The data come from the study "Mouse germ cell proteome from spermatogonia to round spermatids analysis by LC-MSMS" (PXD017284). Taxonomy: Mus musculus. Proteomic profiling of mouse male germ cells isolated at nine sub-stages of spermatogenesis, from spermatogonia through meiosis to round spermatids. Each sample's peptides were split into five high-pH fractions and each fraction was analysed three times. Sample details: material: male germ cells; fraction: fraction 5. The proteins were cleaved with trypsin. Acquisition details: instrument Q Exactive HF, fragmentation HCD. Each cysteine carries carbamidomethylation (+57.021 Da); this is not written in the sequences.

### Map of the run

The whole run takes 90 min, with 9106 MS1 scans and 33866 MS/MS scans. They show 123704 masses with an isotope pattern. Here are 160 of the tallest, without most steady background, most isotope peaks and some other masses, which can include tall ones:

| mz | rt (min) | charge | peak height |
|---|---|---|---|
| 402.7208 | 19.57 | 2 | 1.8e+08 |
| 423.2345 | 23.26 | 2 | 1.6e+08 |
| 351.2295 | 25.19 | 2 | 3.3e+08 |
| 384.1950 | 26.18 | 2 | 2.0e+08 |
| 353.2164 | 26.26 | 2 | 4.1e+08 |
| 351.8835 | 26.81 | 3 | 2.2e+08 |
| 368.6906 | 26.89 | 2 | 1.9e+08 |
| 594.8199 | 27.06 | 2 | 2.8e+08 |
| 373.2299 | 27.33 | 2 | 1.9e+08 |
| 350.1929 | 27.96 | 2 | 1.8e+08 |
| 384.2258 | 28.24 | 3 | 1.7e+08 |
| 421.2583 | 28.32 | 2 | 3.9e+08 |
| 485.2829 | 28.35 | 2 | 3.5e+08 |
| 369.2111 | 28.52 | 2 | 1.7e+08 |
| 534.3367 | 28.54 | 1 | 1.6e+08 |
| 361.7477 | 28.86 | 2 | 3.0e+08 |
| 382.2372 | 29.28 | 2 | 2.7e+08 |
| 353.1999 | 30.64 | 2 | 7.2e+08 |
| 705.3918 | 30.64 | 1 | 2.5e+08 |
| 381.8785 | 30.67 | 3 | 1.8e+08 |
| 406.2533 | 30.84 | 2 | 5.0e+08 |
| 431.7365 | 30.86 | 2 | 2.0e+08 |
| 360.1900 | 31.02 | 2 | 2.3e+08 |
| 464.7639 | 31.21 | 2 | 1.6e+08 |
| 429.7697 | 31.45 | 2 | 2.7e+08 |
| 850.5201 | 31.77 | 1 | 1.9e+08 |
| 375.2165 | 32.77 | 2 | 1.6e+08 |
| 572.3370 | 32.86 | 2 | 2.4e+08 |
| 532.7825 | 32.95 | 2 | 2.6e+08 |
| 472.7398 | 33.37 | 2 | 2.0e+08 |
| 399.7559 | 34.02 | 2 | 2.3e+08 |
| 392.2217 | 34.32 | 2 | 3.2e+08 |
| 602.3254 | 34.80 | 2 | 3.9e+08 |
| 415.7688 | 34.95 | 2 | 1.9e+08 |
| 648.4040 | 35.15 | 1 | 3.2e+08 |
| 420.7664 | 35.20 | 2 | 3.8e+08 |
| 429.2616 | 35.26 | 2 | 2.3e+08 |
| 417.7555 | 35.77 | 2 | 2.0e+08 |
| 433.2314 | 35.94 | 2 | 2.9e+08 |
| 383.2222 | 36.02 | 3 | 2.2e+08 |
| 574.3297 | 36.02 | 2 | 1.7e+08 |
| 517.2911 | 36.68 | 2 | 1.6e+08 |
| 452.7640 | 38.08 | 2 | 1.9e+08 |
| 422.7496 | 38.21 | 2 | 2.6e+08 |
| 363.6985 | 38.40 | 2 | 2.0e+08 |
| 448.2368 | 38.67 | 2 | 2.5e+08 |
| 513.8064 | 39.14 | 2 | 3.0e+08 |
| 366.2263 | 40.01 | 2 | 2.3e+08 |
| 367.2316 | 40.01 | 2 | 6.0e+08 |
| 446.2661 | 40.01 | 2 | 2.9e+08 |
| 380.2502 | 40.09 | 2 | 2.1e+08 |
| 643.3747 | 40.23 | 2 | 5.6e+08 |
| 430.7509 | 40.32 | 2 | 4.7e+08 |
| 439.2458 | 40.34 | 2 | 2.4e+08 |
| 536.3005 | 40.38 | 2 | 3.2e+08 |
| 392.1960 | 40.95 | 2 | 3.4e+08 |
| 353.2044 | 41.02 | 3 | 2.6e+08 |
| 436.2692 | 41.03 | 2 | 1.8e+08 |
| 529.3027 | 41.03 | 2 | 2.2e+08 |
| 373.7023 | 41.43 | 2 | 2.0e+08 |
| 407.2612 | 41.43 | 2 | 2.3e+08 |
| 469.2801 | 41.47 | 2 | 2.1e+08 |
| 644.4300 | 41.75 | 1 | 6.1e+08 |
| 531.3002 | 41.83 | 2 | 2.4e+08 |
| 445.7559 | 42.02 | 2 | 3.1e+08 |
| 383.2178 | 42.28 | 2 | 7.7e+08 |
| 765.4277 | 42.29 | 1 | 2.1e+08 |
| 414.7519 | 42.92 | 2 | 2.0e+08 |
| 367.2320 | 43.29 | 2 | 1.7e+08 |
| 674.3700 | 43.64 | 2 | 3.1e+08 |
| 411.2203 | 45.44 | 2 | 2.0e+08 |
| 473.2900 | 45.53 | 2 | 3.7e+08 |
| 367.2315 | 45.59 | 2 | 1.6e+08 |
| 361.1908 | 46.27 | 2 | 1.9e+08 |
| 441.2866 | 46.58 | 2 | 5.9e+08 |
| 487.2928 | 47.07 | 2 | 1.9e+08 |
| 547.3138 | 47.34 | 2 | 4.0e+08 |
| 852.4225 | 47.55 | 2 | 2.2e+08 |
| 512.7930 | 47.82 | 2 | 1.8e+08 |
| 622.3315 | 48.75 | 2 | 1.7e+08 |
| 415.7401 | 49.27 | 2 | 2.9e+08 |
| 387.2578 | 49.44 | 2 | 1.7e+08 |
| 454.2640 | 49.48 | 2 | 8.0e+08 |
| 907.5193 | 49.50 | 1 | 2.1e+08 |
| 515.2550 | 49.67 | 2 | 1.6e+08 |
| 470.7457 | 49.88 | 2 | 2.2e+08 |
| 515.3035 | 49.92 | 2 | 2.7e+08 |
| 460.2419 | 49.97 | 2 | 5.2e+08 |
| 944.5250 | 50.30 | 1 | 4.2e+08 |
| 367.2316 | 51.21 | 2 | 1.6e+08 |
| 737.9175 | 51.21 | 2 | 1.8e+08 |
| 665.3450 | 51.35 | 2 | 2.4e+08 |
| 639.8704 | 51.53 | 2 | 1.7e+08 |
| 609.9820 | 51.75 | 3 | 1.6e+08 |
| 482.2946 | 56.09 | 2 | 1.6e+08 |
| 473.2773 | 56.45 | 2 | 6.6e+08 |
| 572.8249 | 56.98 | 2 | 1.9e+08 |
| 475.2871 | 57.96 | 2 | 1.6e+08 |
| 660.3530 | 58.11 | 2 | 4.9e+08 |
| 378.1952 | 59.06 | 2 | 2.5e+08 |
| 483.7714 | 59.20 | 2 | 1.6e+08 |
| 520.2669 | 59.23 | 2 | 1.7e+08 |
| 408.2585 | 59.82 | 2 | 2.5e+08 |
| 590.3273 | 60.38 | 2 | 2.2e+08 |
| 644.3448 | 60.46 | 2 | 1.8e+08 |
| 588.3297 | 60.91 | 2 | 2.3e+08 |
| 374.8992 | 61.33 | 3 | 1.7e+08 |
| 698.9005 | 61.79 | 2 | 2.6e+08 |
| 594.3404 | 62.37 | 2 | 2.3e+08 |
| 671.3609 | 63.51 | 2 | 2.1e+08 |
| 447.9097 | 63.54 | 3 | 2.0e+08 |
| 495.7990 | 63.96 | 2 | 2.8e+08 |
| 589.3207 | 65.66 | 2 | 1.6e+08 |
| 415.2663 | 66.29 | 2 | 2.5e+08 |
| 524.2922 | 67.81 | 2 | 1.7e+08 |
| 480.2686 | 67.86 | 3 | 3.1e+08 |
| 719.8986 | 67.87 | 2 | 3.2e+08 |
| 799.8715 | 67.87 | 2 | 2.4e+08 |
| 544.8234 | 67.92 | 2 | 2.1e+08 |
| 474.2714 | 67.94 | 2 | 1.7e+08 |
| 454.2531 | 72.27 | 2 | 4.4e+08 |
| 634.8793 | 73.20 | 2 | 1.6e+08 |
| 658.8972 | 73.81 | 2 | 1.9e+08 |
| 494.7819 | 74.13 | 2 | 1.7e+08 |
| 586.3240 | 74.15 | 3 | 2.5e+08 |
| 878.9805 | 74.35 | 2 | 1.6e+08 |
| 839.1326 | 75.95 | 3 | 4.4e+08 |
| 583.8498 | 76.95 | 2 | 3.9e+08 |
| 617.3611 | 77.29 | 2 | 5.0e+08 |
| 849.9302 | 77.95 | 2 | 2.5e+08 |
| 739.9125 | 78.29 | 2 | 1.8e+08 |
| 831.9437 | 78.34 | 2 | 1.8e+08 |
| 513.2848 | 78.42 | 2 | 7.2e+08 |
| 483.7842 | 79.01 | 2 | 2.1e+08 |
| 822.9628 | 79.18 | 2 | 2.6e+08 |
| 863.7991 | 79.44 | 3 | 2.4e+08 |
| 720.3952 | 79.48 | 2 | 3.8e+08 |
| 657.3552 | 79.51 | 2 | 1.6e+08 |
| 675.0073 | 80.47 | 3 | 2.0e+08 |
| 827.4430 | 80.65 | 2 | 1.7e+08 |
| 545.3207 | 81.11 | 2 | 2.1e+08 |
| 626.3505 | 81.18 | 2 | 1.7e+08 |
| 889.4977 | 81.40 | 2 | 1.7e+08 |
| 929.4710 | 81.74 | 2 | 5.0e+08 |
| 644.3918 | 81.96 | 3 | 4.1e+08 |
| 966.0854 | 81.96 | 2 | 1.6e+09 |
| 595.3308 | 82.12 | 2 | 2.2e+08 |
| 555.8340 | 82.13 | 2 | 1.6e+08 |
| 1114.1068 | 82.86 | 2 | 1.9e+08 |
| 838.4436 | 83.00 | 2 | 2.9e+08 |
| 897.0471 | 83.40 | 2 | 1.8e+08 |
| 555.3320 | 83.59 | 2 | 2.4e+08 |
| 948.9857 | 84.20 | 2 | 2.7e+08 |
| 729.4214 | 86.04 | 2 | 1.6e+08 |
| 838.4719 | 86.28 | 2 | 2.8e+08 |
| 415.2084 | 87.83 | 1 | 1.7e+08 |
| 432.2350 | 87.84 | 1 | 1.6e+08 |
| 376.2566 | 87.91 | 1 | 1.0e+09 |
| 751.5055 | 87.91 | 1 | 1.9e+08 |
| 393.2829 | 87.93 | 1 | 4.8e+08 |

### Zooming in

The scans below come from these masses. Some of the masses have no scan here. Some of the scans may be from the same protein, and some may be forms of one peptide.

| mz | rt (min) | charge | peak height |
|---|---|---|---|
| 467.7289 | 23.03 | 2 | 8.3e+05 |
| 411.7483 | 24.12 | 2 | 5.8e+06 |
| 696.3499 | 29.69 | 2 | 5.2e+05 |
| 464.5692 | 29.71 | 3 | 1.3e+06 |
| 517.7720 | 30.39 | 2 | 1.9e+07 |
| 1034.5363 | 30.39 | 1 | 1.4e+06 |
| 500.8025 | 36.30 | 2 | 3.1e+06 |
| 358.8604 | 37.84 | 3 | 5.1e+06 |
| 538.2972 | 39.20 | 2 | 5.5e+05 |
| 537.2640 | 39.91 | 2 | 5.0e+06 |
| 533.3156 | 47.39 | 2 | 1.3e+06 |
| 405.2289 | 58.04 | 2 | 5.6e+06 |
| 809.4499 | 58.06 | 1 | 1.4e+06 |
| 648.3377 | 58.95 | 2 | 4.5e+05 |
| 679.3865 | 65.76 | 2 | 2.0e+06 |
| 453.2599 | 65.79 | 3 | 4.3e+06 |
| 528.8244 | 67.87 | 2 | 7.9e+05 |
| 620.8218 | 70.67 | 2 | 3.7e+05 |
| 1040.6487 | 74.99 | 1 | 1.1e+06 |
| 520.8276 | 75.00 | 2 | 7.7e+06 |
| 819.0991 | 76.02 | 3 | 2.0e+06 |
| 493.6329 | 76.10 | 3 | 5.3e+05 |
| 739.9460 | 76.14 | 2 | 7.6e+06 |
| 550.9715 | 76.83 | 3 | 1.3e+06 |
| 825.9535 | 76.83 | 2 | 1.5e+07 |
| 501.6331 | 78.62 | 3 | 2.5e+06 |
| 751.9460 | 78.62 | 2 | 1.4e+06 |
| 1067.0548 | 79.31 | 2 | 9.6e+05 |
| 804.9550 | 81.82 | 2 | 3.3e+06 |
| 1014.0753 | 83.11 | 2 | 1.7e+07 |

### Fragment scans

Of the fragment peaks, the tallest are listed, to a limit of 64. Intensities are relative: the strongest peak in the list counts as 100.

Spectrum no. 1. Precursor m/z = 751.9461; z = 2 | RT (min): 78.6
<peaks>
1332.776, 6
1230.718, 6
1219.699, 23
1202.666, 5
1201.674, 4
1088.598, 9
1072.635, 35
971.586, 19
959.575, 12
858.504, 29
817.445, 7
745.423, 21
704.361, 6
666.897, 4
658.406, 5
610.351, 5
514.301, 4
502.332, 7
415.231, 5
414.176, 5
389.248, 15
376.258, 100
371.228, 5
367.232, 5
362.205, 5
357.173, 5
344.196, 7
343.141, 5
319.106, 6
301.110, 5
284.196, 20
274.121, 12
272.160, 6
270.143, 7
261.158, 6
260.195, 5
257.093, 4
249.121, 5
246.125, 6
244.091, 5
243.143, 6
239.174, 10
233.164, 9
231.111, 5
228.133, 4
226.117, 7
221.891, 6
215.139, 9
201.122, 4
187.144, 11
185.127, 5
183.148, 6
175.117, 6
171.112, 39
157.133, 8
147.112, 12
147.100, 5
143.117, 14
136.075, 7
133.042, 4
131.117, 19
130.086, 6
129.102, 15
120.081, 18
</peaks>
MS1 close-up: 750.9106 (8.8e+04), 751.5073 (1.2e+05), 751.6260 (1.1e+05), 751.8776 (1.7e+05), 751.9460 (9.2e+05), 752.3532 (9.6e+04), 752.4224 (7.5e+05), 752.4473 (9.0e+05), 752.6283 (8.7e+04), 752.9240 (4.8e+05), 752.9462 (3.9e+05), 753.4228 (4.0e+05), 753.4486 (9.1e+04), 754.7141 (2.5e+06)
Assignment: VAIFTLINEINKK, probability 0.99
From: E3 ubiquitin-protein ligase TRIM33 (Trim33, Q99PP7)
Fragment ions:
  120.08 imm F
  129.10 y1-H2O+
  130.09 y1-NH3+
  143.12 a2+
  147.11 y1+
  157.13 int. AI-CO
  171.11 b2+
  185.13 int. AI
  187.14 int. TL-CO
  215.14 int. TL
  228.13 int. IN
  231.11 int. FT-H2O
  233.16 int. IF-CO
  243.14 int. NK
  244.09 int. NE
  249.12 int. FT
  261.16 int. IF
  284.20 b3+
  344.20 int. IFT-H2O
  357.17 int. INE
  362.21 int. IFT
  389.25 y3+
  502.33 y4+
  514.30 b5-H2O+
  610.35 y10++
  666.90 y11++
  745.42 y6+
  858.50 y7+
  971.59 y8+
  1072.64 y9+
  1201.67 y10-H2O+
  1202.67 y10-NH3+
  1219.70 y10+
  1332.78 y11+

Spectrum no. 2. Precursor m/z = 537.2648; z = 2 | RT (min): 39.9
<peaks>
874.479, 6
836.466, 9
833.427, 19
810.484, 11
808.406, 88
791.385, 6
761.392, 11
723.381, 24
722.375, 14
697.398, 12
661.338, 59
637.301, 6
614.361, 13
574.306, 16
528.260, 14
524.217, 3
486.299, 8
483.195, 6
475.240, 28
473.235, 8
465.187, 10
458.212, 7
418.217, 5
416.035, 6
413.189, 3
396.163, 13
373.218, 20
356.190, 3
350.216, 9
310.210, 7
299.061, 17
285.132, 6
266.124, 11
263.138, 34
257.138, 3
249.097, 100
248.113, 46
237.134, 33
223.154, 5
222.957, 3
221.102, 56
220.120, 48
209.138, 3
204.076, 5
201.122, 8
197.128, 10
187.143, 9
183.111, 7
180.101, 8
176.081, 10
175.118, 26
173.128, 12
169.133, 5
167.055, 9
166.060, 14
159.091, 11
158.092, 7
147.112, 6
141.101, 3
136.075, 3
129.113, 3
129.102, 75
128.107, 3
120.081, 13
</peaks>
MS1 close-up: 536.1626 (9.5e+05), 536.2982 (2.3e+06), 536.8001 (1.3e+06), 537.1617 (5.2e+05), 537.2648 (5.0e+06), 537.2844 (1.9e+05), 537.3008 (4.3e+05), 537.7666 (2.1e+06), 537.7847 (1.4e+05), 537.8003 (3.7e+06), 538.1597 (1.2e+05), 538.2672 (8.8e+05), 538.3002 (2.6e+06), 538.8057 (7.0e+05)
Assignment: QHFSVGGWR, probability 0.99
From: (E3-independent) E2 ubiquitin-conjugating enzyme UBE2O (Ube2o, Q6ZPJ3)
Fragment ions:
  120.08 imm F
  129.11 imm R
  158.09 y1-NH3+
  159.09 imm W
  175.12 y1+
  248.11 b2-H2O+
  249.10 b2-NH3+
  257.14 int. HF-CO
  266.12 b2+
  285.13 int. HF
  396.16 b3-NH3+
  413.19 b3+
  418.22 y3+
  458.21 y4-NH3+
  473.24 y8++
  475.24 y4+
  483.20 b4-NH3+
  528.26 prec-H2O++
  574.31 y5+
  661.34 y6+
  791.39 y7-NH3+
  808.41 y7+

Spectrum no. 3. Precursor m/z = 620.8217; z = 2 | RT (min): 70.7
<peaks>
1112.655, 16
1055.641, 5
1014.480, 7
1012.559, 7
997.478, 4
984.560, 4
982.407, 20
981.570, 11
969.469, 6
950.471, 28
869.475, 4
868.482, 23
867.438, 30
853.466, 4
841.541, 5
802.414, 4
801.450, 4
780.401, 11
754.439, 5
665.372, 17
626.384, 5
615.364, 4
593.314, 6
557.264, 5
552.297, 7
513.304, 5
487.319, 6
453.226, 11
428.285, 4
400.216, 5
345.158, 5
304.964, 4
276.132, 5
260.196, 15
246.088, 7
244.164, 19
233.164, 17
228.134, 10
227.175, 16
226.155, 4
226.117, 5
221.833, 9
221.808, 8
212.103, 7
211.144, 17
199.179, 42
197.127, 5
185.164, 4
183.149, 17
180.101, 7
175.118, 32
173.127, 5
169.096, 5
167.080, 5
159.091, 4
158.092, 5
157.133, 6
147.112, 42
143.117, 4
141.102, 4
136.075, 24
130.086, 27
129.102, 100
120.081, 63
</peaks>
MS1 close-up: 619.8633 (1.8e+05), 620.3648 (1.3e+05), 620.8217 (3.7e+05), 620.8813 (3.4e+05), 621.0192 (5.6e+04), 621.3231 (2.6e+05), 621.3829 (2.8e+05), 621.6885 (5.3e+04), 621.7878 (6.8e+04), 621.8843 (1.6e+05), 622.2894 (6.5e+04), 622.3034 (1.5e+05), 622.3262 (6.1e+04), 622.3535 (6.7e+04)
Assignment: LLM(ox)SDIVFMR, probability 0.99
From: BMS1 homolog, ribosome assembly protein (Yeast) (Bms1, Q6PGF5)
Fragment ions:
  120.08 imm F
  158.09 y1-NH3+
  175.12 y1+
  199.18 a2+
  227.18 b2+
  453.23 y3+
  552.30 y4+
  665.37 y5+
  780.40 y6+
  867.44 y7+
  950.47 y8-CH4SO+
  1014.48 y8+
Probably co-isolated: KGVDLLQNLIK (2+, m/z 620.88): y1+ 147.11, y2+ 260.20, b4+ 400.22, y4+ 487.32, b5+ 513.30, b6+ 626.38, b7+ 754.44, b8+ 868.48, b9+ 981.57, y9+ 1055.64

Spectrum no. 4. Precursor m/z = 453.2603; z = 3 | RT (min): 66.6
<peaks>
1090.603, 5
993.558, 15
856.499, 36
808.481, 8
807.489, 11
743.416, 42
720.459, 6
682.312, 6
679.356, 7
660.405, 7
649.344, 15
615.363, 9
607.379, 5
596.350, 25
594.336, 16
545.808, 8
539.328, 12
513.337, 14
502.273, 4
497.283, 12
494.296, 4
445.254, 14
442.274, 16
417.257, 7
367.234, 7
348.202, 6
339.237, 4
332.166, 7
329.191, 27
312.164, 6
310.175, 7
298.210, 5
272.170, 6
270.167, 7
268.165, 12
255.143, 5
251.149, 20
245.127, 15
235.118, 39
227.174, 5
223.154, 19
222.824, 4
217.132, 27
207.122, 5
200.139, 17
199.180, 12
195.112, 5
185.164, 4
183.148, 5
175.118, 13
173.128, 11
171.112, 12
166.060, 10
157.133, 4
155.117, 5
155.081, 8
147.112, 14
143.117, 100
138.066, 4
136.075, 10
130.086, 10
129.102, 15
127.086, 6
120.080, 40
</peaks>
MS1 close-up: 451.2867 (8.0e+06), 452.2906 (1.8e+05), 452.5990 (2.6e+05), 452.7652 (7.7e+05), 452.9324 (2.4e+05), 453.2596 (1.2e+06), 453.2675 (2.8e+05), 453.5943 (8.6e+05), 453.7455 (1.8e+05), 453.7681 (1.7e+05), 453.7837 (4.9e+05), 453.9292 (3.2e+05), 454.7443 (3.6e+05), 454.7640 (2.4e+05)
Assignment: GLPPHLFGPLGPR, probability 0.99
From: E3 ubiquitin-protein ligase TRIP12 (Trip12, G5E870)
Fragment ions:
  120.08 imm F
  127.09 int. GP-CO
  143.12 a2+
  155.08 int. GP
  171.11 b2+
  175.12 y1+
  195.11 int. PP
  207.12 int. PH-CO
  223.15 int. HL-CO
  235.12 int. PH
  251.15 int. HL
  255.14 y2-NH3+
  268.17 b3+
  270.17 y5++
  272.17 y2+
  312.16 y3-NH3+
  329.19 y3+
  348.20 int. PHL
  442.27 y4+
  445.25 int. LPPH
  497.28 y9++
  502.27 b5+
  539.33 y5+
  545.81 y10++
  594.34 y11++
  596.35 y6+
  615.36 b6+
  649.34 int. PPHLFG
  743.42 y7+
  856.50 y8+
  993.56 y9+
  1090.60 y10+

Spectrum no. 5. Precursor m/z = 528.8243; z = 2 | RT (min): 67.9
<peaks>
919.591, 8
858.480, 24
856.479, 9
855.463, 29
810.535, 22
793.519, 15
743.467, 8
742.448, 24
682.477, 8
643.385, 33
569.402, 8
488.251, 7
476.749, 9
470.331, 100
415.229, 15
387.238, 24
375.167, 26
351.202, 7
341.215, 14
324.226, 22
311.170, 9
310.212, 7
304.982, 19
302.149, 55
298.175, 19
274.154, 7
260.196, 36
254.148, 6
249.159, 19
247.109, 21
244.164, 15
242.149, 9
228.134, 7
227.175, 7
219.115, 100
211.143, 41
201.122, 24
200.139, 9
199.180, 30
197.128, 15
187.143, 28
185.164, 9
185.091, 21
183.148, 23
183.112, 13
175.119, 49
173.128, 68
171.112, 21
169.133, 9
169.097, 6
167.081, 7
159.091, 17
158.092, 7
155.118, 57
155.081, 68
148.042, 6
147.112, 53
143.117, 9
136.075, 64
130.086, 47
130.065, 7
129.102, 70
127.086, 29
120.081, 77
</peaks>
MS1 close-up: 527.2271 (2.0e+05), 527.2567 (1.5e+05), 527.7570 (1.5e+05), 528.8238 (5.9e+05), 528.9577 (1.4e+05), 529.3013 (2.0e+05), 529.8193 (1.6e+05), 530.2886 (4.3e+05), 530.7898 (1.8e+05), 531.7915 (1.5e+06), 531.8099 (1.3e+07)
Assignment: M(ox)VQLVPLLK, probability 0.99
From: Cholesterol side-chain cleavage enzyme, mitochondrial (Cyp11a1, Q9QZ82)
Fragment ions:
  129.10 y1-H2O+
  130.09 y1-NH3+
  147.11 y1+
  183.11 b2-CH4SO+
  219.12 a2+
  247.11 b2+
  260.20 y2+
  310.21 int. LVP
  311.17 b3-CH4SO+
  324.23 int. PLL
  341.22 int. VQL
  375.17 b3+
  470.33 y4+
  488.25 b4+
  569.40 y5+
  682.48 y6+
  793.52 y7-NH3+
  810.54 y7+

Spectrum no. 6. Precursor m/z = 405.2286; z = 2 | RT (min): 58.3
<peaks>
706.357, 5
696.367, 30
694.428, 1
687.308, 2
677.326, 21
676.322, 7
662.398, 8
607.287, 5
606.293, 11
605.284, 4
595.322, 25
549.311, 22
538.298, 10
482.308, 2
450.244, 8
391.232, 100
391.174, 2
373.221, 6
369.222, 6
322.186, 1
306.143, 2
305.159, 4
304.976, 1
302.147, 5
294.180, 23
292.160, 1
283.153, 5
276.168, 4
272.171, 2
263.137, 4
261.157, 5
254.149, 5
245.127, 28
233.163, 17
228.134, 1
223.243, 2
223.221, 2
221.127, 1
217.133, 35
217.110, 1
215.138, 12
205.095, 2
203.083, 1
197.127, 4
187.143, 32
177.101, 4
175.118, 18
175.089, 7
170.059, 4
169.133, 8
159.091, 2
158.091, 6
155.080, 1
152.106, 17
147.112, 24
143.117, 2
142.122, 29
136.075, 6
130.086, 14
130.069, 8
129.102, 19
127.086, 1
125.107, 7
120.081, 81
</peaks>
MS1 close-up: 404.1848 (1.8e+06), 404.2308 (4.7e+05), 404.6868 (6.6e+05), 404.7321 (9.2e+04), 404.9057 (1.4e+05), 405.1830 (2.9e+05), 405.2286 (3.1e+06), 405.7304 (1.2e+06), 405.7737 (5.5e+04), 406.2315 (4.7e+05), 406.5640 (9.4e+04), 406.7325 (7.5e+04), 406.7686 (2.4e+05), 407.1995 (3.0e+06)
Assignment: LTGFPFK, probability 0.99
From: BMS1 homolog, ribosome assembly protein (Yeast) (Bms1, Q6PGF5)
Fragment ions:
  120.08 imm F
  129.10 y1-H2O+
  130.09 y1-NH3+
  147.11 y1+
  177.10 int. GF-CO
  187.14 a2+
  197.13 b2-H2O+
  205.10 int. GF
  215.14 b2+
  217.13 int. FP-CO
  245.13 int. FP
  254.15 b3-H2O+
  276.17 y2-H2O+
  294.18 y2+
  302.15 int. GFP
  306.14 int. TGF
  373.22 y3-H2O+
  391.23 y3+
  538.30 y4+
  595.32 y5+
  696.37 y6+

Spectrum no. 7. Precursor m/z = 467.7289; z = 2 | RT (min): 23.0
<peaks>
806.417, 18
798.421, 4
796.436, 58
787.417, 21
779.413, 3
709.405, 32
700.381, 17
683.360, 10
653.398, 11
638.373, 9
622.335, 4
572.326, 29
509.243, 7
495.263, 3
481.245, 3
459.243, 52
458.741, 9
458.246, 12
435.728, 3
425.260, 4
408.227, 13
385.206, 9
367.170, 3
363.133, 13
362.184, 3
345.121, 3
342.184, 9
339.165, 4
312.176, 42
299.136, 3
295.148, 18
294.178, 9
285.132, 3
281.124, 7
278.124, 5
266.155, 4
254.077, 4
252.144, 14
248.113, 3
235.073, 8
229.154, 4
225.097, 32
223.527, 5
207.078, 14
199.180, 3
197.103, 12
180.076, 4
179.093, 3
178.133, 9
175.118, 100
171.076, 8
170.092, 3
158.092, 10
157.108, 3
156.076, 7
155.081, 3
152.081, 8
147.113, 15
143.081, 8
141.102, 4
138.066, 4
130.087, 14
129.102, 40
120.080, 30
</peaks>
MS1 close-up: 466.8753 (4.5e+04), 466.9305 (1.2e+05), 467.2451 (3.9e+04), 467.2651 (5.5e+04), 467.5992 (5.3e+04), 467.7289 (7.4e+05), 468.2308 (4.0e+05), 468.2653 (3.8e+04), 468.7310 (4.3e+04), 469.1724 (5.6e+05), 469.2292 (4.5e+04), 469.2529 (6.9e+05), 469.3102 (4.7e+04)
Assignment: M(ox)SQLFHR, probability 0.99
From: E3 ubiquitin-protein ligase TRIP12 (Trip12, G5E870)
Fragment ions:
  120.08 imm F
  157.11 y1-H2O+
  158.09 y1-NH3+
  171.08 b2-CH4SO+
  175.12 y1+
  207.08 a2+
  235.07 b2+
  285.13 int. FH
  295.15 y2-NH3+
  299.14 b3-CH4SO+
  312.18 y2+
  342.18 y5-NH3++
  345.12 b3-H2O+
  363.13 b3+
  385.21 y6-H2O++
  435.73 prec-CH4SO++
  459.24 y3+
  572.33 y4+
  683.36 y5-NH3+
  700.38 y5+
  787.42 y6+

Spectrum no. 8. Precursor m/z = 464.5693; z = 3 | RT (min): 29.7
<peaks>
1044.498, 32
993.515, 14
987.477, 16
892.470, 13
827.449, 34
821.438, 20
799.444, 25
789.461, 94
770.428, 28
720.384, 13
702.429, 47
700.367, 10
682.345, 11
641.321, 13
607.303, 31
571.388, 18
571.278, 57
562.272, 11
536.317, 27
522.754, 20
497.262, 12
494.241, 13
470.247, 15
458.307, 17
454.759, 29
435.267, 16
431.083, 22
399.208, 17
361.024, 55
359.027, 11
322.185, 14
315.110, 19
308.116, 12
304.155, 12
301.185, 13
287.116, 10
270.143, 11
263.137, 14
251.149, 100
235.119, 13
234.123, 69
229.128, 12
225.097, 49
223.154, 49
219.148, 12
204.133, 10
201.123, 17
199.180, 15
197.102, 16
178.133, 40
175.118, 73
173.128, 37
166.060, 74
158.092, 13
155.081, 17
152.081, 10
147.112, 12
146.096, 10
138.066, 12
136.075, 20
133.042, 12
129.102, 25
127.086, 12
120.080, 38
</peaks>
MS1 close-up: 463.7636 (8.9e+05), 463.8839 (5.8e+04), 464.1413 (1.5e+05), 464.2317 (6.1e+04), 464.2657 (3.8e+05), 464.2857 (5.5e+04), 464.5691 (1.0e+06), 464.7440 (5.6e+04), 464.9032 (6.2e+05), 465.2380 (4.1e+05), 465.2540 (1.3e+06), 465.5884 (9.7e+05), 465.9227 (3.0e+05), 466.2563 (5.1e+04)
Assignment: LHPGCGPHTIFR, probability 0.99
From: Ubiquitin carboxyl-terminal hydrolase 19 (Usp19, Q3UJD6)
Fragment ions:
  120.08 imm F
  133.04 imm C(cam)
  158.09 y1-NH3+
  175.12 y1+
  223.15 a2+
  251.15 b2+
  315.11 int. PGC
  322.19 y2+
  435.27 y3+
  494.24 y8++
  522.75 y9++
  536.32 y4+
  562.27 y10-H2O++
  571.28 y10++
  770.43 y6+
  827.45 y7+
  987.48 y8+
  1044.50 y9+

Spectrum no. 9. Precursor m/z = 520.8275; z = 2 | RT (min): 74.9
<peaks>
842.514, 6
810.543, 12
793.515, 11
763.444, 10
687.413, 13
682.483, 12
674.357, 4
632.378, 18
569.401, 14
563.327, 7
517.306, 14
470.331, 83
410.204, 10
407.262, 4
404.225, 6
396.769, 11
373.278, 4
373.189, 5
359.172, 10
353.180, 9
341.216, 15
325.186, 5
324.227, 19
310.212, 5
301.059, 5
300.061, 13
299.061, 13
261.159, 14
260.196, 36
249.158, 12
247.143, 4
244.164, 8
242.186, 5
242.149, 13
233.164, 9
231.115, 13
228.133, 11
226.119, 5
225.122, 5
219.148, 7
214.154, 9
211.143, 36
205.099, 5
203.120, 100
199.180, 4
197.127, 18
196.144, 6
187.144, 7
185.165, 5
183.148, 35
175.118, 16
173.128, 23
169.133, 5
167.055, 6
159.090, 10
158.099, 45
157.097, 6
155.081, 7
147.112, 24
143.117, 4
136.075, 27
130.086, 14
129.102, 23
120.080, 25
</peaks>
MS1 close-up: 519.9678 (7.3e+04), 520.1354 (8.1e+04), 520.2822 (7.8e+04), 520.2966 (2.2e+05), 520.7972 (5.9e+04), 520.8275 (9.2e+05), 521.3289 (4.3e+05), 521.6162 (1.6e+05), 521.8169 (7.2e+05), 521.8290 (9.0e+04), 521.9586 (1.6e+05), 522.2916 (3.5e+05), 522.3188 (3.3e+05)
Relative to scan 5, the neutral mass is about 15.99 Da lighter. Recurring here: scan 5's y1+, y2+, y4+, y5+, y6+ and y7+. Moved by the same mass: that scan's b2+ to 231.12, b3+ to 359.17.
Assignment: MVQLVPLLK, probability 0.99
From: Cholesterol side-chain cleavage enzyme, mitochondrial (Cyp11a1, Q9QZ82)
Fragment ions:
  129.10 y1-H2O+
  130.09 y1-NH3+
  147.11 y1+
  203.12 a2+
  231.12 b2+
  242.19 y2-H2O+
  260.20 y2+
  310.21 int. LVP
  324.23 int. PLL
  341.22 int. VQL
  359.17 b3+
  373.28 y3+
  470.33 y4+
  569.40 y5+
  682.48 y6+
  763.44 b7-H2O+
  793.52 y7-NH3+
  810.54 y7+

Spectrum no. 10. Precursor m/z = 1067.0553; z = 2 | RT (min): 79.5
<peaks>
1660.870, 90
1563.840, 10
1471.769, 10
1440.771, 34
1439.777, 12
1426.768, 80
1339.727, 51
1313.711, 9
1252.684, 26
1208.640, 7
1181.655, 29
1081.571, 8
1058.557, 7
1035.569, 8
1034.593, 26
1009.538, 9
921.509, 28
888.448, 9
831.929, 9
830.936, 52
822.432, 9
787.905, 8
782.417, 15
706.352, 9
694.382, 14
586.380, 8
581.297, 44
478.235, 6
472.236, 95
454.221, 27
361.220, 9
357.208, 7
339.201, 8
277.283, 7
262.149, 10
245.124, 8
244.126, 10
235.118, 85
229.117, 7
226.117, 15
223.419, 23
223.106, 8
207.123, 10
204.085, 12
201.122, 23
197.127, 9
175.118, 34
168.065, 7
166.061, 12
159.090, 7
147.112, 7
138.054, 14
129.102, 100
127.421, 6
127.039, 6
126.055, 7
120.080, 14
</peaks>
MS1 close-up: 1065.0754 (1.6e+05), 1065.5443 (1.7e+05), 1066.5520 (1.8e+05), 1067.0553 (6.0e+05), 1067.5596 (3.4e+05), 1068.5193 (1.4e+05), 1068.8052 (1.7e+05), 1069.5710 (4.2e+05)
Assignment: DLKDPHSSAFLNLIGYVSR as its M+1 isotope, probability 0.99
From: Biliverdin reductase A (Blvra, Q9CY64)
Fragment ions:
  120.08 imm F
  175.12 y1+
  201.12 a2+
  207.12 int. PH-CO
  229.12 b2+
  235.12 int. PH
  244.13 int. KD
  245.12 y2-NH3+
  262.15 y2+
  339.20 b3-H2O+
  357.21 b3+
  361.22 y3+
  454.22 b4-H2O+
  472.24 b4+
  478.24 int. KDPH
  581.30 y5+
  694.38 y6+
  706.35 b6+
  782.42 y14++
  822.43 y15-NH3++
  830.94 y15++
  888.45 y16++
  921.51 y8+
  1034.59 y9+
  1181.66 y10+
  1252.68 y11+
  1339.73 y12+
  1426.77 y13+
  1563.84 y14+
  1660.87 y15+

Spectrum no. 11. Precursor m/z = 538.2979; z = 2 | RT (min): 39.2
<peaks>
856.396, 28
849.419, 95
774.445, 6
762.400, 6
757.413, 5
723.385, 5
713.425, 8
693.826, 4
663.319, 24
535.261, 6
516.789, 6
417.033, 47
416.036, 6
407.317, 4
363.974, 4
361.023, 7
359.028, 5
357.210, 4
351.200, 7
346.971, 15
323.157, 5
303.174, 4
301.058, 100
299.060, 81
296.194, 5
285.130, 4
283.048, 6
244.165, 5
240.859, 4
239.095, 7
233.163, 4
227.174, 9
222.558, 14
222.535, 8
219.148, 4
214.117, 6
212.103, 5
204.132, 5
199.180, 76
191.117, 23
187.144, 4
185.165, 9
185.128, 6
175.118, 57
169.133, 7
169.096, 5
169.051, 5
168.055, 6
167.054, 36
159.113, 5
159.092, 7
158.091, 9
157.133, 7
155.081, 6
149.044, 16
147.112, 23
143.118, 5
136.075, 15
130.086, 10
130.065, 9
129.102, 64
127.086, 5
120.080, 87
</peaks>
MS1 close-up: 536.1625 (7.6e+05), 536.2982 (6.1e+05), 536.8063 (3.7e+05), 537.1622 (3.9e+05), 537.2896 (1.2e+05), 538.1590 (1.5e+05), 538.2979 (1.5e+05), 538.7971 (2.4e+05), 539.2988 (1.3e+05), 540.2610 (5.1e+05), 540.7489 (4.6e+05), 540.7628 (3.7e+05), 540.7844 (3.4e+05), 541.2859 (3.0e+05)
Assignment: LISVQTMQR, probability 0.99
From: E3 ubiquitin-protein ligase TRIM33 (Trim33, Q99PP7)
Fragment ions:
  158.09 y1-NH3+
  175.12 y1+
  199.18 a2+
  227.17 b2+
  296.19 b3-H2O+
  303.17 y2+
  323.16 y5-H2O++
  535.26 y4+
  663.32 y5+
  849.42 y7+

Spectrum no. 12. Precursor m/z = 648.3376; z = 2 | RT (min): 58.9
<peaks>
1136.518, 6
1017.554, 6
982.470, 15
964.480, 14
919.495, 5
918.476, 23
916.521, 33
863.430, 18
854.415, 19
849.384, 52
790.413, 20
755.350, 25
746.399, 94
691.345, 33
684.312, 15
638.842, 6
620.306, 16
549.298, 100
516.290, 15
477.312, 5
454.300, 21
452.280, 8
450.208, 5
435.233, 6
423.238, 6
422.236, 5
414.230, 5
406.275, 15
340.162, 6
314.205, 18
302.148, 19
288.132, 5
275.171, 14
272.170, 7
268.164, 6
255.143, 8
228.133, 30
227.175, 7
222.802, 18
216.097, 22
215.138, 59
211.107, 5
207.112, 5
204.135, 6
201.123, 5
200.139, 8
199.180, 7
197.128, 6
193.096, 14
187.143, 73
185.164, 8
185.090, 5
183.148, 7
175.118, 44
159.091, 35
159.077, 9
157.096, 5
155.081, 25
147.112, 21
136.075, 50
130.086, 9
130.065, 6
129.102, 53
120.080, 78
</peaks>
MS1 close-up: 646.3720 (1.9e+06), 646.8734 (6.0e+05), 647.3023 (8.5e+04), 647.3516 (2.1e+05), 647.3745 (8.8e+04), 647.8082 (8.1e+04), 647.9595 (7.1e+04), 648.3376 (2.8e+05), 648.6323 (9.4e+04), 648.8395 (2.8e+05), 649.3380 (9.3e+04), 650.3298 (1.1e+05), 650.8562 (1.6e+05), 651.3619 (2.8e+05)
Assignment: TLVQVASFAM(ox)GR, probability 0.99
From: Cholesterol side-chain cleavage enzyme, mitochondrial (Cyp11a1, Q9QZ82)
Fragment ions:
  120.08 imm F
  175.12 y1+
  187.14 a2+
  197.13 b2-H2O+
  215.14 b2+
  314.21 b3+
  450.21 y4+
  684.31 y6+
  691.35 y7-CH4SO+
  755.35 y7+
  790.41 y8-CH4SO+
  854.42 y8+
  918.48 y9-CH4SO+
  982.47 y9+

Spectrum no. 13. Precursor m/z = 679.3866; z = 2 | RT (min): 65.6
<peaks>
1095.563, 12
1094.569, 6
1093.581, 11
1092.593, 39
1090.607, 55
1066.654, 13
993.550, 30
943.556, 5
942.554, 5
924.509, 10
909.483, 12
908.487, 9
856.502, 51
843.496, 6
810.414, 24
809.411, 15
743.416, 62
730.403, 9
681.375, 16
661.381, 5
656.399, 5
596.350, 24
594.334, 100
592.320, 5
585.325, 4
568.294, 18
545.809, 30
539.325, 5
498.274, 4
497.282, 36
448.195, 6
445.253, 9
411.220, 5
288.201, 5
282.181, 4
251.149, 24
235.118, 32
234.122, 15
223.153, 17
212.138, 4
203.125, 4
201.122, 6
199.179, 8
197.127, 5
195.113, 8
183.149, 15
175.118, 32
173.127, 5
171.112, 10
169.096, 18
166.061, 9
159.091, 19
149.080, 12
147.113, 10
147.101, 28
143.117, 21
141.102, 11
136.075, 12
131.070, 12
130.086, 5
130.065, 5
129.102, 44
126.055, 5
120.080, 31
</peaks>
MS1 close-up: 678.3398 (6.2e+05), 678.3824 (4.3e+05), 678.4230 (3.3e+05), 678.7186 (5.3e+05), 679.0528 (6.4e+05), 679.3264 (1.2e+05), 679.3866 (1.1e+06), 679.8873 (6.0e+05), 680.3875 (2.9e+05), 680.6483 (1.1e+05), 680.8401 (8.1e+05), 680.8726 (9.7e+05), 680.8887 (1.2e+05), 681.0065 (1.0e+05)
Same neutral mass as scan 4, at another charge. Shared peaks include that scan's y6+, y7+, y8+, y9+, y9++, y10+, y10++ and y11++.
Assignment: GLPPHLFGPLGPR, probability 0.99
From: E3 ubiquitin-protein ligase TRIP12 (Trip12, G5E870)
Fragment ions:
  120.08 imm F
  143.12 a2+
  171.11 b2+
  175.12 y1+
  195.11 int. PP
  223.15 int. HL-CO
  235.12 int. PH
  251.15 int. HL
  445.25 int. LPPH
  497.28 y9++
  539.33 y5+
  545.81 y10++
  592.32 int. PPHLF
  594.33 y11++
  596.35 y6+
  743.42 y7+
  856.50 y8+
  993.55 y9+
  1090.61 y10+

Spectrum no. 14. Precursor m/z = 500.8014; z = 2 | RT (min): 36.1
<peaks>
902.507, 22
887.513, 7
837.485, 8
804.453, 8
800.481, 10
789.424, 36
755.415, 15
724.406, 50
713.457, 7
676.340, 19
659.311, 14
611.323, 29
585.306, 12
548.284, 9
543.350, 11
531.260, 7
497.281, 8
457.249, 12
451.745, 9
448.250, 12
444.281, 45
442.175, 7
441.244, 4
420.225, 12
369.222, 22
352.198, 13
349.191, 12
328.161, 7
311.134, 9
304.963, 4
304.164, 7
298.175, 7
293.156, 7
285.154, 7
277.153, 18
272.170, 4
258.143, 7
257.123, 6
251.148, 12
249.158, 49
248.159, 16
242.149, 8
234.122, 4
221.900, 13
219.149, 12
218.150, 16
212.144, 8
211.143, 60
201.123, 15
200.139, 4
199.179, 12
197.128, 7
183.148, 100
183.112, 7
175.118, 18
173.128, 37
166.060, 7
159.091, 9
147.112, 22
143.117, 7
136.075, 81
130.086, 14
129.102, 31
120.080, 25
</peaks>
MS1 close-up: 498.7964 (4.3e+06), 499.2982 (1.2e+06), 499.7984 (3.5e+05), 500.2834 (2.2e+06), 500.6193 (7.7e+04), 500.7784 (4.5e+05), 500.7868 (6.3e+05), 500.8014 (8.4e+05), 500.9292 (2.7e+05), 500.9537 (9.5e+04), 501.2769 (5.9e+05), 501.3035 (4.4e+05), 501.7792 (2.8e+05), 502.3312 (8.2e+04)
Assignment: LSSGIVPVTK, probability 0.99
From: Phostensin (Ppp1r18, Q8BQ30)
Fragment ions:
  129.10 y1-H2O+
  130.09 y1-NH3+
  147.11 y1+
  173.13 a2+
  183.11 b2-H2O+
  201.12 b2+
  248.16 y2+
  444.28 y4+
  543.35 y5+
  713.46 y7+
  800.48 y8+
  887.51 y9+
Probably co-isolated: YLLNQPPR (2+, m/z 500.78): y1+ 175.12, y2+ 272.17, b2+ 277.15, y3+ 369.22, y4+ 497.28, y5+ 611.32, y6+ 724.41, y7+ 837.49

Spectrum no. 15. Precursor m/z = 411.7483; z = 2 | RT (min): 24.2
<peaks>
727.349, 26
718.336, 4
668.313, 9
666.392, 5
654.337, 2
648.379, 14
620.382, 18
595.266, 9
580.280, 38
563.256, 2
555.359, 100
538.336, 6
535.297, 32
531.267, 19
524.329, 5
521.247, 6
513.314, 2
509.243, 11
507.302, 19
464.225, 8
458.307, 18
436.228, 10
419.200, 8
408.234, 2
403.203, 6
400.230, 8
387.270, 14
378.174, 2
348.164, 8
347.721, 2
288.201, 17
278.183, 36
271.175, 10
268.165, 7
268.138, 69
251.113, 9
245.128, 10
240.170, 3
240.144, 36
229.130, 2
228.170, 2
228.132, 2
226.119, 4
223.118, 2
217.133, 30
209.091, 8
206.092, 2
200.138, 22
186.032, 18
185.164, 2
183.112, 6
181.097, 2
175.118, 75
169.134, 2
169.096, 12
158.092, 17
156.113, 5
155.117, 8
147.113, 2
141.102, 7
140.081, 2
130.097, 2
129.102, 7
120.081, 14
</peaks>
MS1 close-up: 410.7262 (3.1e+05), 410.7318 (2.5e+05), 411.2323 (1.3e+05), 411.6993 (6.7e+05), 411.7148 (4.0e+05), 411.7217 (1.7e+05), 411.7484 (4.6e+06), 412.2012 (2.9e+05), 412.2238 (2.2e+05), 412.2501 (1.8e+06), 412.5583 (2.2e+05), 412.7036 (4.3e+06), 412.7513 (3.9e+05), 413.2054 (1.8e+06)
Assignment: (pyro)-QRPAVIR, probability 0.99
From: BMS1 homolog, ribosome assembly protein (Yeast) (Bms1, Q6PGF5)
Fragment ions:
  141.10 int. PA-CO
  158.09 y1-NH3+
  169.10 int. PA
  175.12 y1+
  240.14 a2+
  251.11 b2-NH3+
  268.14 b2+
  268.17 int. PAV
  271.18 y2-NH3+
  278.18 y5++
  288.20 y2+
  347.72 y6-NH3++
  348.16 b3-NH3+
  387.27 y3+
  408.23 a4+
  419.20 b4-NH3+
  436.23 b4+
  458.31 y4+
  507.30 a5+
  535.30 b5+
  538.34 y5-NH3+
  555.36 y5+
  620.38 a6+
  648.38 b6+

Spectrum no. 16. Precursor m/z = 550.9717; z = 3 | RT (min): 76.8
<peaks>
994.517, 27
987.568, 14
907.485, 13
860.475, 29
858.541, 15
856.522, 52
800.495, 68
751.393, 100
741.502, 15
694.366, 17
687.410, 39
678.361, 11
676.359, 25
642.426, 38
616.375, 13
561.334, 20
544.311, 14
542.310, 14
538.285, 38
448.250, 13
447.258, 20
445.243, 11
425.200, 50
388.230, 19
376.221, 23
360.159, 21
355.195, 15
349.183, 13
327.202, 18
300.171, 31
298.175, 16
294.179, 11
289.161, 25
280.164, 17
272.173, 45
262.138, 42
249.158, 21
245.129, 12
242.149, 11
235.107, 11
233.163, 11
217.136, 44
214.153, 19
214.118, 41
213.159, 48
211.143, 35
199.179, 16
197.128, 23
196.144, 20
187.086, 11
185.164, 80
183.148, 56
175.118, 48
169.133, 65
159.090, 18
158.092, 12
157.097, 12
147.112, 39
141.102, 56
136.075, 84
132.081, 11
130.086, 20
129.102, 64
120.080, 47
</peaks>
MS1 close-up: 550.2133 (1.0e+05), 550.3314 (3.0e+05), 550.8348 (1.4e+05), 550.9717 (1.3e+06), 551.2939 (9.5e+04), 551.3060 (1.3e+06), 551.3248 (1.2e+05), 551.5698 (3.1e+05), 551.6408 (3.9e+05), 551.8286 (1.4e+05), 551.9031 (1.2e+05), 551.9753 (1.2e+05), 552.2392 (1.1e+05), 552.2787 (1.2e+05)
Assignment: LVYAPLSGVGGVLYDK, probability 0.99
From: BMS1 homolog, ribosome assembly protein (Yeast) (Bms1, Q6PGF5)
Fragment ions:
  129.10 y1-H2O+
  130.09 y1-NH3+
  136.08 imm Y
  147.11 y1+
  185.16 a2+
  213.16 b2+
  214.12 int. GVG
  262.14 y2+
  280.16 int. PLS-H2O
  298.18 int. PLS
  327.20 int. GGVL
  355.20 int. PLSG
  376.22 b3+
  425.20 y3+
  445.24 y9-H2O++
  447.26 b4+
  538.29 y4+
  544.31 b5+
  676.36 y6-H2O+
  751.39 y7+
  907.49 y9+
  994.52 y10+

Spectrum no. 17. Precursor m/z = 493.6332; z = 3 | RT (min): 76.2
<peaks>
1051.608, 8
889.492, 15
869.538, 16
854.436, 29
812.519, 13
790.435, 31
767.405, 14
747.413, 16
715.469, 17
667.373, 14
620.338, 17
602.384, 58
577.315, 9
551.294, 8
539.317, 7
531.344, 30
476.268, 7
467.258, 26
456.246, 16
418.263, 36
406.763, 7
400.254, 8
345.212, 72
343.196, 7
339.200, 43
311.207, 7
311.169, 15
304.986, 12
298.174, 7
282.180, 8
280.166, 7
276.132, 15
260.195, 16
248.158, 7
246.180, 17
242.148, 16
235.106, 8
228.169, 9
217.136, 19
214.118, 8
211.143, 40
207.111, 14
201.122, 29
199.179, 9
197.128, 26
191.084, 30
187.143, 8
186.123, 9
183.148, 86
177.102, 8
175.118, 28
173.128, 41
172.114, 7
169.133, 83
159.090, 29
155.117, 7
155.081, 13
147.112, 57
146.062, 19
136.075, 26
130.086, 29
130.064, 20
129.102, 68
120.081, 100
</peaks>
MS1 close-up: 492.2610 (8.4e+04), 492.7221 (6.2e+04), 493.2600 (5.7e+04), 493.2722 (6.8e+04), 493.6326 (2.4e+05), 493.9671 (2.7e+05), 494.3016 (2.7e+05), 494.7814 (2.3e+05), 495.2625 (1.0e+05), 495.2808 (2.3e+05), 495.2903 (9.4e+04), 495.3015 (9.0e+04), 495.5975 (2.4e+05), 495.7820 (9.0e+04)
Assignment: LSPIQAGPLALGTLK, probability 0.99
From: Integrator complex assembly factor BRAT1 (Brat1, Q8C3R1)
Fragment ions:
  129.10 y1-H2O+
  130.09 y1-NH3+
  147.11 y1+
  173.13 a2+
  201.12 b2+
  242.15 int. ALG
  260.20 y2+
  280.17 b3-H2O+
  282.18 int. PLA
  298.17 b3+
  339.20 int. PIQ
  343.20 int. ALGT
  400.25 y4-H2O+
  406.76 y8++
  418.26 y4+
  467.26 int. PIQAG
  531.34 y5+
  539.32 b5+
  602.38 y6+
  667.37 b7+
  715.47 y7+
  812.52 y8+
  869.54 y9+
  1051.61 y11-NH3+

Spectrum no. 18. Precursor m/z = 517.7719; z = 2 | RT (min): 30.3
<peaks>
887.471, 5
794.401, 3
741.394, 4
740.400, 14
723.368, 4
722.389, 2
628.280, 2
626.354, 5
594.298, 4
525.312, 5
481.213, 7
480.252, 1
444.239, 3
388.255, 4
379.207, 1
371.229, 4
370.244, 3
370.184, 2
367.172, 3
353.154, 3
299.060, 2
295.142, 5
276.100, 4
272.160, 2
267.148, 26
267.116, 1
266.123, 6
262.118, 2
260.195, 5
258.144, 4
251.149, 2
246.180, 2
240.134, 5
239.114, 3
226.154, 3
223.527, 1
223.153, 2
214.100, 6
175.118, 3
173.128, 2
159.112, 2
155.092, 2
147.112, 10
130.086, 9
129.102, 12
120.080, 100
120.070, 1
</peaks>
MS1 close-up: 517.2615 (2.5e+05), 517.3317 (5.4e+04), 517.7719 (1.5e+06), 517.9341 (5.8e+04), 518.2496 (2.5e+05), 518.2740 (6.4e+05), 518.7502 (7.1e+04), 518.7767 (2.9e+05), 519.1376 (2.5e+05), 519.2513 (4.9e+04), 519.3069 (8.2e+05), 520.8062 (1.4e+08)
Assignment: FFNTHQLK, probability 0.99
From: E3 ubiquitin-protein ligase TRIP12 (Trip12, G5E870)
Fragment ions:
  120.08 imm F
  129.10 y1-H2O+
  130.09 y1-NH3+
  147.11 y1+
  239.11 int. TH
  260.20 y2+
  262.12 int. FN
  266.12 int. HQ
  267.15 a2+
  295.14 b2+
  353.15 int. NTH
  367.17 int. THQ
  370.24 y3-H2O+
  371.23 y3-NH3+
  379.21 int. HQL
  388.26 y3+
  444.24 y7++
  480.25 int. THQL
  481.21 int. NTHQ
  525.31 y4+
  626.35 y5+
  722.39 y6-H2O+
  723.37 y6-NH3+
  740.40 y6+
  887.47 y7+

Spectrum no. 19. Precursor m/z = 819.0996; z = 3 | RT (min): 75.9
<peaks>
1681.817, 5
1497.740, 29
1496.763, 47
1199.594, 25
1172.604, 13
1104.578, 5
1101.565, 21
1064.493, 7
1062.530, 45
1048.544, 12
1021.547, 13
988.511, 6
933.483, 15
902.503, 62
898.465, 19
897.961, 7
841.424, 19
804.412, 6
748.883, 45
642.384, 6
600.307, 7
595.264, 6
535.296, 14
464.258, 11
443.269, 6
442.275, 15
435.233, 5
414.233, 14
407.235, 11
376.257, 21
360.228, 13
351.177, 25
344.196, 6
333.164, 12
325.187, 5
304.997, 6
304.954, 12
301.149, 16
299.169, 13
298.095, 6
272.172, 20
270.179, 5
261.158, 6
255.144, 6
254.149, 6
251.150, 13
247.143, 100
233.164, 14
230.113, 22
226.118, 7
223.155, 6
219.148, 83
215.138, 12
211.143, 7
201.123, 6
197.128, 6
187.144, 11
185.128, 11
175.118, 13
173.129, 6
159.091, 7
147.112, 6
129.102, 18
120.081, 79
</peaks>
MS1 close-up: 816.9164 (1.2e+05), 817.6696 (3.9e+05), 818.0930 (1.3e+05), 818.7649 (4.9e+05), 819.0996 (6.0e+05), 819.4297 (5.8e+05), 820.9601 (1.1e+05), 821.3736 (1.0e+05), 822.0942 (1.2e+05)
Assignment: VFLTQALGQPSLHCPYTVGLPR as its M+1 isotope, probability 0.99
From: Integrator complex assembly factor BRAT1 (Brat1, Q8C3R1)
Fragment ions:
  120.08 imm F
  173.13 int. SL-CO
  175.12 y1+
  185.13 int. AL
  187.14 int. LT-CO
  197.13 int. LT-H2O
  201.12 int. SL
  211.14 int. LP
  215.14 int. LT
  219.15 a2+
  223.16 int. LH-CO
  226.12 int. QP
  230.11 int. TQ
  233.16 int. FL-CO
  247.14 b2+
  251.15 int. LH
  255.14 y2-NH3+
  261.16 int. FL
  270.18 int. VGL
  272.17 y2+
  298.10 int. HC
  299.17 int. LGQ
  301.15 int. TQA
  360.23 b3+
  414.23 int. LTQA
  435.23 int. PSLH
  442.28 y4+
  443.27 b4-H2O+
  595.26 int. PSLHC
  600.31 y10++
  642.38 y6+
  748.88 y13++
  841.42 y15++
  897.96 y16++
  898.47 y16++ iso1
  902.50 y8+
  933.48 y17++
  988.51 y18-H2O++
  1062.53 y9+
  1104.58 y20++
  1199.59 y10+
  1496.76 y13+

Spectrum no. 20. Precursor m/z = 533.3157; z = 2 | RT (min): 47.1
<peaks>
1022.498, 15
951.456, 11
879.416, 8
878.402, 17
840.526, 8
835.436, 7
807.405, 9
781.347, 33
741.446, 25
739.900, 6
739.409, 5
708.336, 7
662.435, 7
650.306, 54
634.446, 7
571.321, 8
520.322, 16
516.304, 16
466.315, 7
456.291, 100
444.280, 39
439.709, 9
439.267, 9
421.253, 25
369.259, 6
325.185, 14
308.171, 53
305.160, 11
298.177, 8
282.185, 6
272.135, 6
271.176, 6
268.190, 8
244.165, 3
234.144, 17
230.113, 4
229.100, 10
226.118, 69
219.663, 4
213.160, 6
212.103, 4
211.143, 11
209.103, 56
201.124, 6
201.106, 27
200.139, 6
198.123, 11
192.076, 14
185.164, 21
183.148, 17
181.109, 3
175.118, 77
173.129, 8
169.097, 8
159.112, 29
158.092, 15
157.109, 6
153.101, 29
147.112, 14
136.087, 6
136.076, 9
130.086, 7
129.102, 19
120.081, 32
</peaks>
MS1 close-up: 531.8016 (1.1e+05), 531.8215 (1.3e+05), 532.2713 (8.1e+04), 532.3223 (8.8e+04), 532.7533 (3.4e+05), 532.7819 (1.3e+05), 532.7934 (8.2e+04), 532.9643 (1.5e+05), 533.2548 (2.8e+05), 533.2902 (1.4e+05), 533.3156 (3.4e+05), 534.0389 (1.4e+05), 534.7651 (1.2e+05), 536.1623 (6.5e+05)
Assignment: PQVPSIPISK, probability 0.99
From: Ubiquitin carboxyl-terminal hydrolase 19 (Usp19, Q3UJD6)
Fragment ions:
  129.10 y1-H2O+
  130.09 y1-NH3+
  147.11 y1+
  198.12 a2+
  226.12 b2+
  234.14 y2+
  325.19 b3+
  444.28 y4+
  741.45 y7+

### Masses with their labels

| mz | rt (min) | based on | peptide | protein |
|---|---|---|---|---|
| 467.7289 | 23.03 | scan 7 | M(ox)SQLFHR | Trip12 |
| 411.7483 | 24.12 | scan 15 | (pyro)-QRPAVIR | Bms1 |
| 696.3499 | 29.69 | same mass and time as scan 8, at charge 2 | LHPGCGPHTIFR | Usp19 |
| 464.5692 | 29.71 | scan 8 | LHPGCGPHTIFR | Usp19 |
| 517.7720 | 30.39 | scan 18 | FFNTHQLK | Trip12 |
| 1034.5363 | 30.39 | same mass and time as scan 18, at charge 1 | FFNTHQLK | Trip12 |
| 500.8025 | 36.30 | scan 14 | LSSGIVPVTK | Ppp1r18 |
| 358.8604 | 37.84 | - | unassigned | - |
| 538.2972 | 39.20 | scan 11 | LISVQTMQR | Trim33 |
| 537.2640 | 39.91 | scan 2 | QHFSVGGWR | Ube2o |
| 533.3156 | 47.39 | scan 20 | PQVPSIPISK | Usp19 |
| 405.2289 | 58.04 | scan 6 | LTGFPFK | Bms1 |
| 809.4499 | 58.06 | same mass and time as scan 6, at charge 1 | LTGFPFK | Bms1 |
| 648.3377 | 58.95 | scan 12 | TLVQVASFAM(ox)GR | Cyp11a1 |
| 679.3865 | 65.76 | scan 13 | GLPPHLFGPLGPR | Trip12 |
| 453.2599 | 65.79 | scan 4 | GLPPHLFGPLGPR | Trip12 |
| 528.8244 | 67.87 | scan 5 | M(ox)VQLVPLLK | Cyp11a1 |
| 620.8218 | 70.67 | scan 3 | LLM(ox)SDIVFMR | Bms1 |
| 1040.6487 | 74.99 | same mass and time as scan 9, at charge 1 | MVQLVPLLK | Cyp11a1 |
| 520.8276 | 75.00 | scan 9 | MVQLVPLLK | Cyp11a1 |
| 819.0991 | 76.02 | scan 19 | VFLTQALGQPSLHCPYTVGLPR as its M+1 isotope | Brat1 |
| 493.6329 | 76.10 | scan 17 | LSPIQAGPLALGTLK | Brat1 |
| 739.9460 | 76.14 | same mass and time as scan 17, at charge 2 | LSPIQAGPLALGTLK | Brat1 |
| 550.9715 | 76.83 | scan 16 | LVYAPLSGVGGVLYDK | Bms1 |
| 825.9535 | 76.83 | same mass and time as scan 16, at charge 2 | LVYAPLSGVGGVLYDK | Bms1 |
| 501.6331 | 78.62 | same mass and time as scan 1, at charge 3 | VAIFTLINEINKK | Trim33 |
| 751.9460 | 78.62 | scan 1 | VAIFTLINEINKK | Trim33 |
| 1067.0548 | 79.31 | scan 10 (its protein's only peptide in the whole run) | DLKDPHSSAFLNLIGYVSR as its M+1 isotope | Blvra (rests on one peptide) |
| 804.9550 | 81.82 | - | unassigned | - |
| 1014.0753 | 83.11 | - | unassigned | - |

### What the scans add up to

- Scans 1 and 11: 2 peptides of E3 ubiquitin-protein ligase TRIM33 (Trim33, Q99PP7). These scans cover residues 380-392 and 585-593 of its 1142 residues.
- Scans 3, 6, 15 and 16: 4 peptides of BMS1 homolog, ribosome assembly protein (Yeast) (Bms1, Q6PGF5). These scans cover residues 334-349, 1033-1039, 1094-1103 and 1198-1204 of its 1284 residues.
- Scans 4, 7, 13 and 18: 3 peptides of E3 ubiquitin-protein ligase TRIP12 (Trip12, G5E870). These scans cover residues 416-435 and 1293-1300 of its 2025 residues.
- Scans 5, 9 and 12: 2 peptides of Cholesterol side-chain cleavage enzyme, mitochondrial (Cyp11a1, Q9QZ82). These scans cover residues 366-374 and 409-420 of its 526 residues.
- Scans 8 and 20: 2 peptides of Ubiquitin carboxyl-terminal hydrolase 19 (Usp19, Q3UJD6). These scans cover residues 374-385 and 823-832 of its 1360 residues.
- Scans 17 and 19: 2 peptides of Integrator complex assembly factor BRAT1 (Brat1, Q8C3R1). These scans cover residues 290-304 and 661-682 of its 822 residues.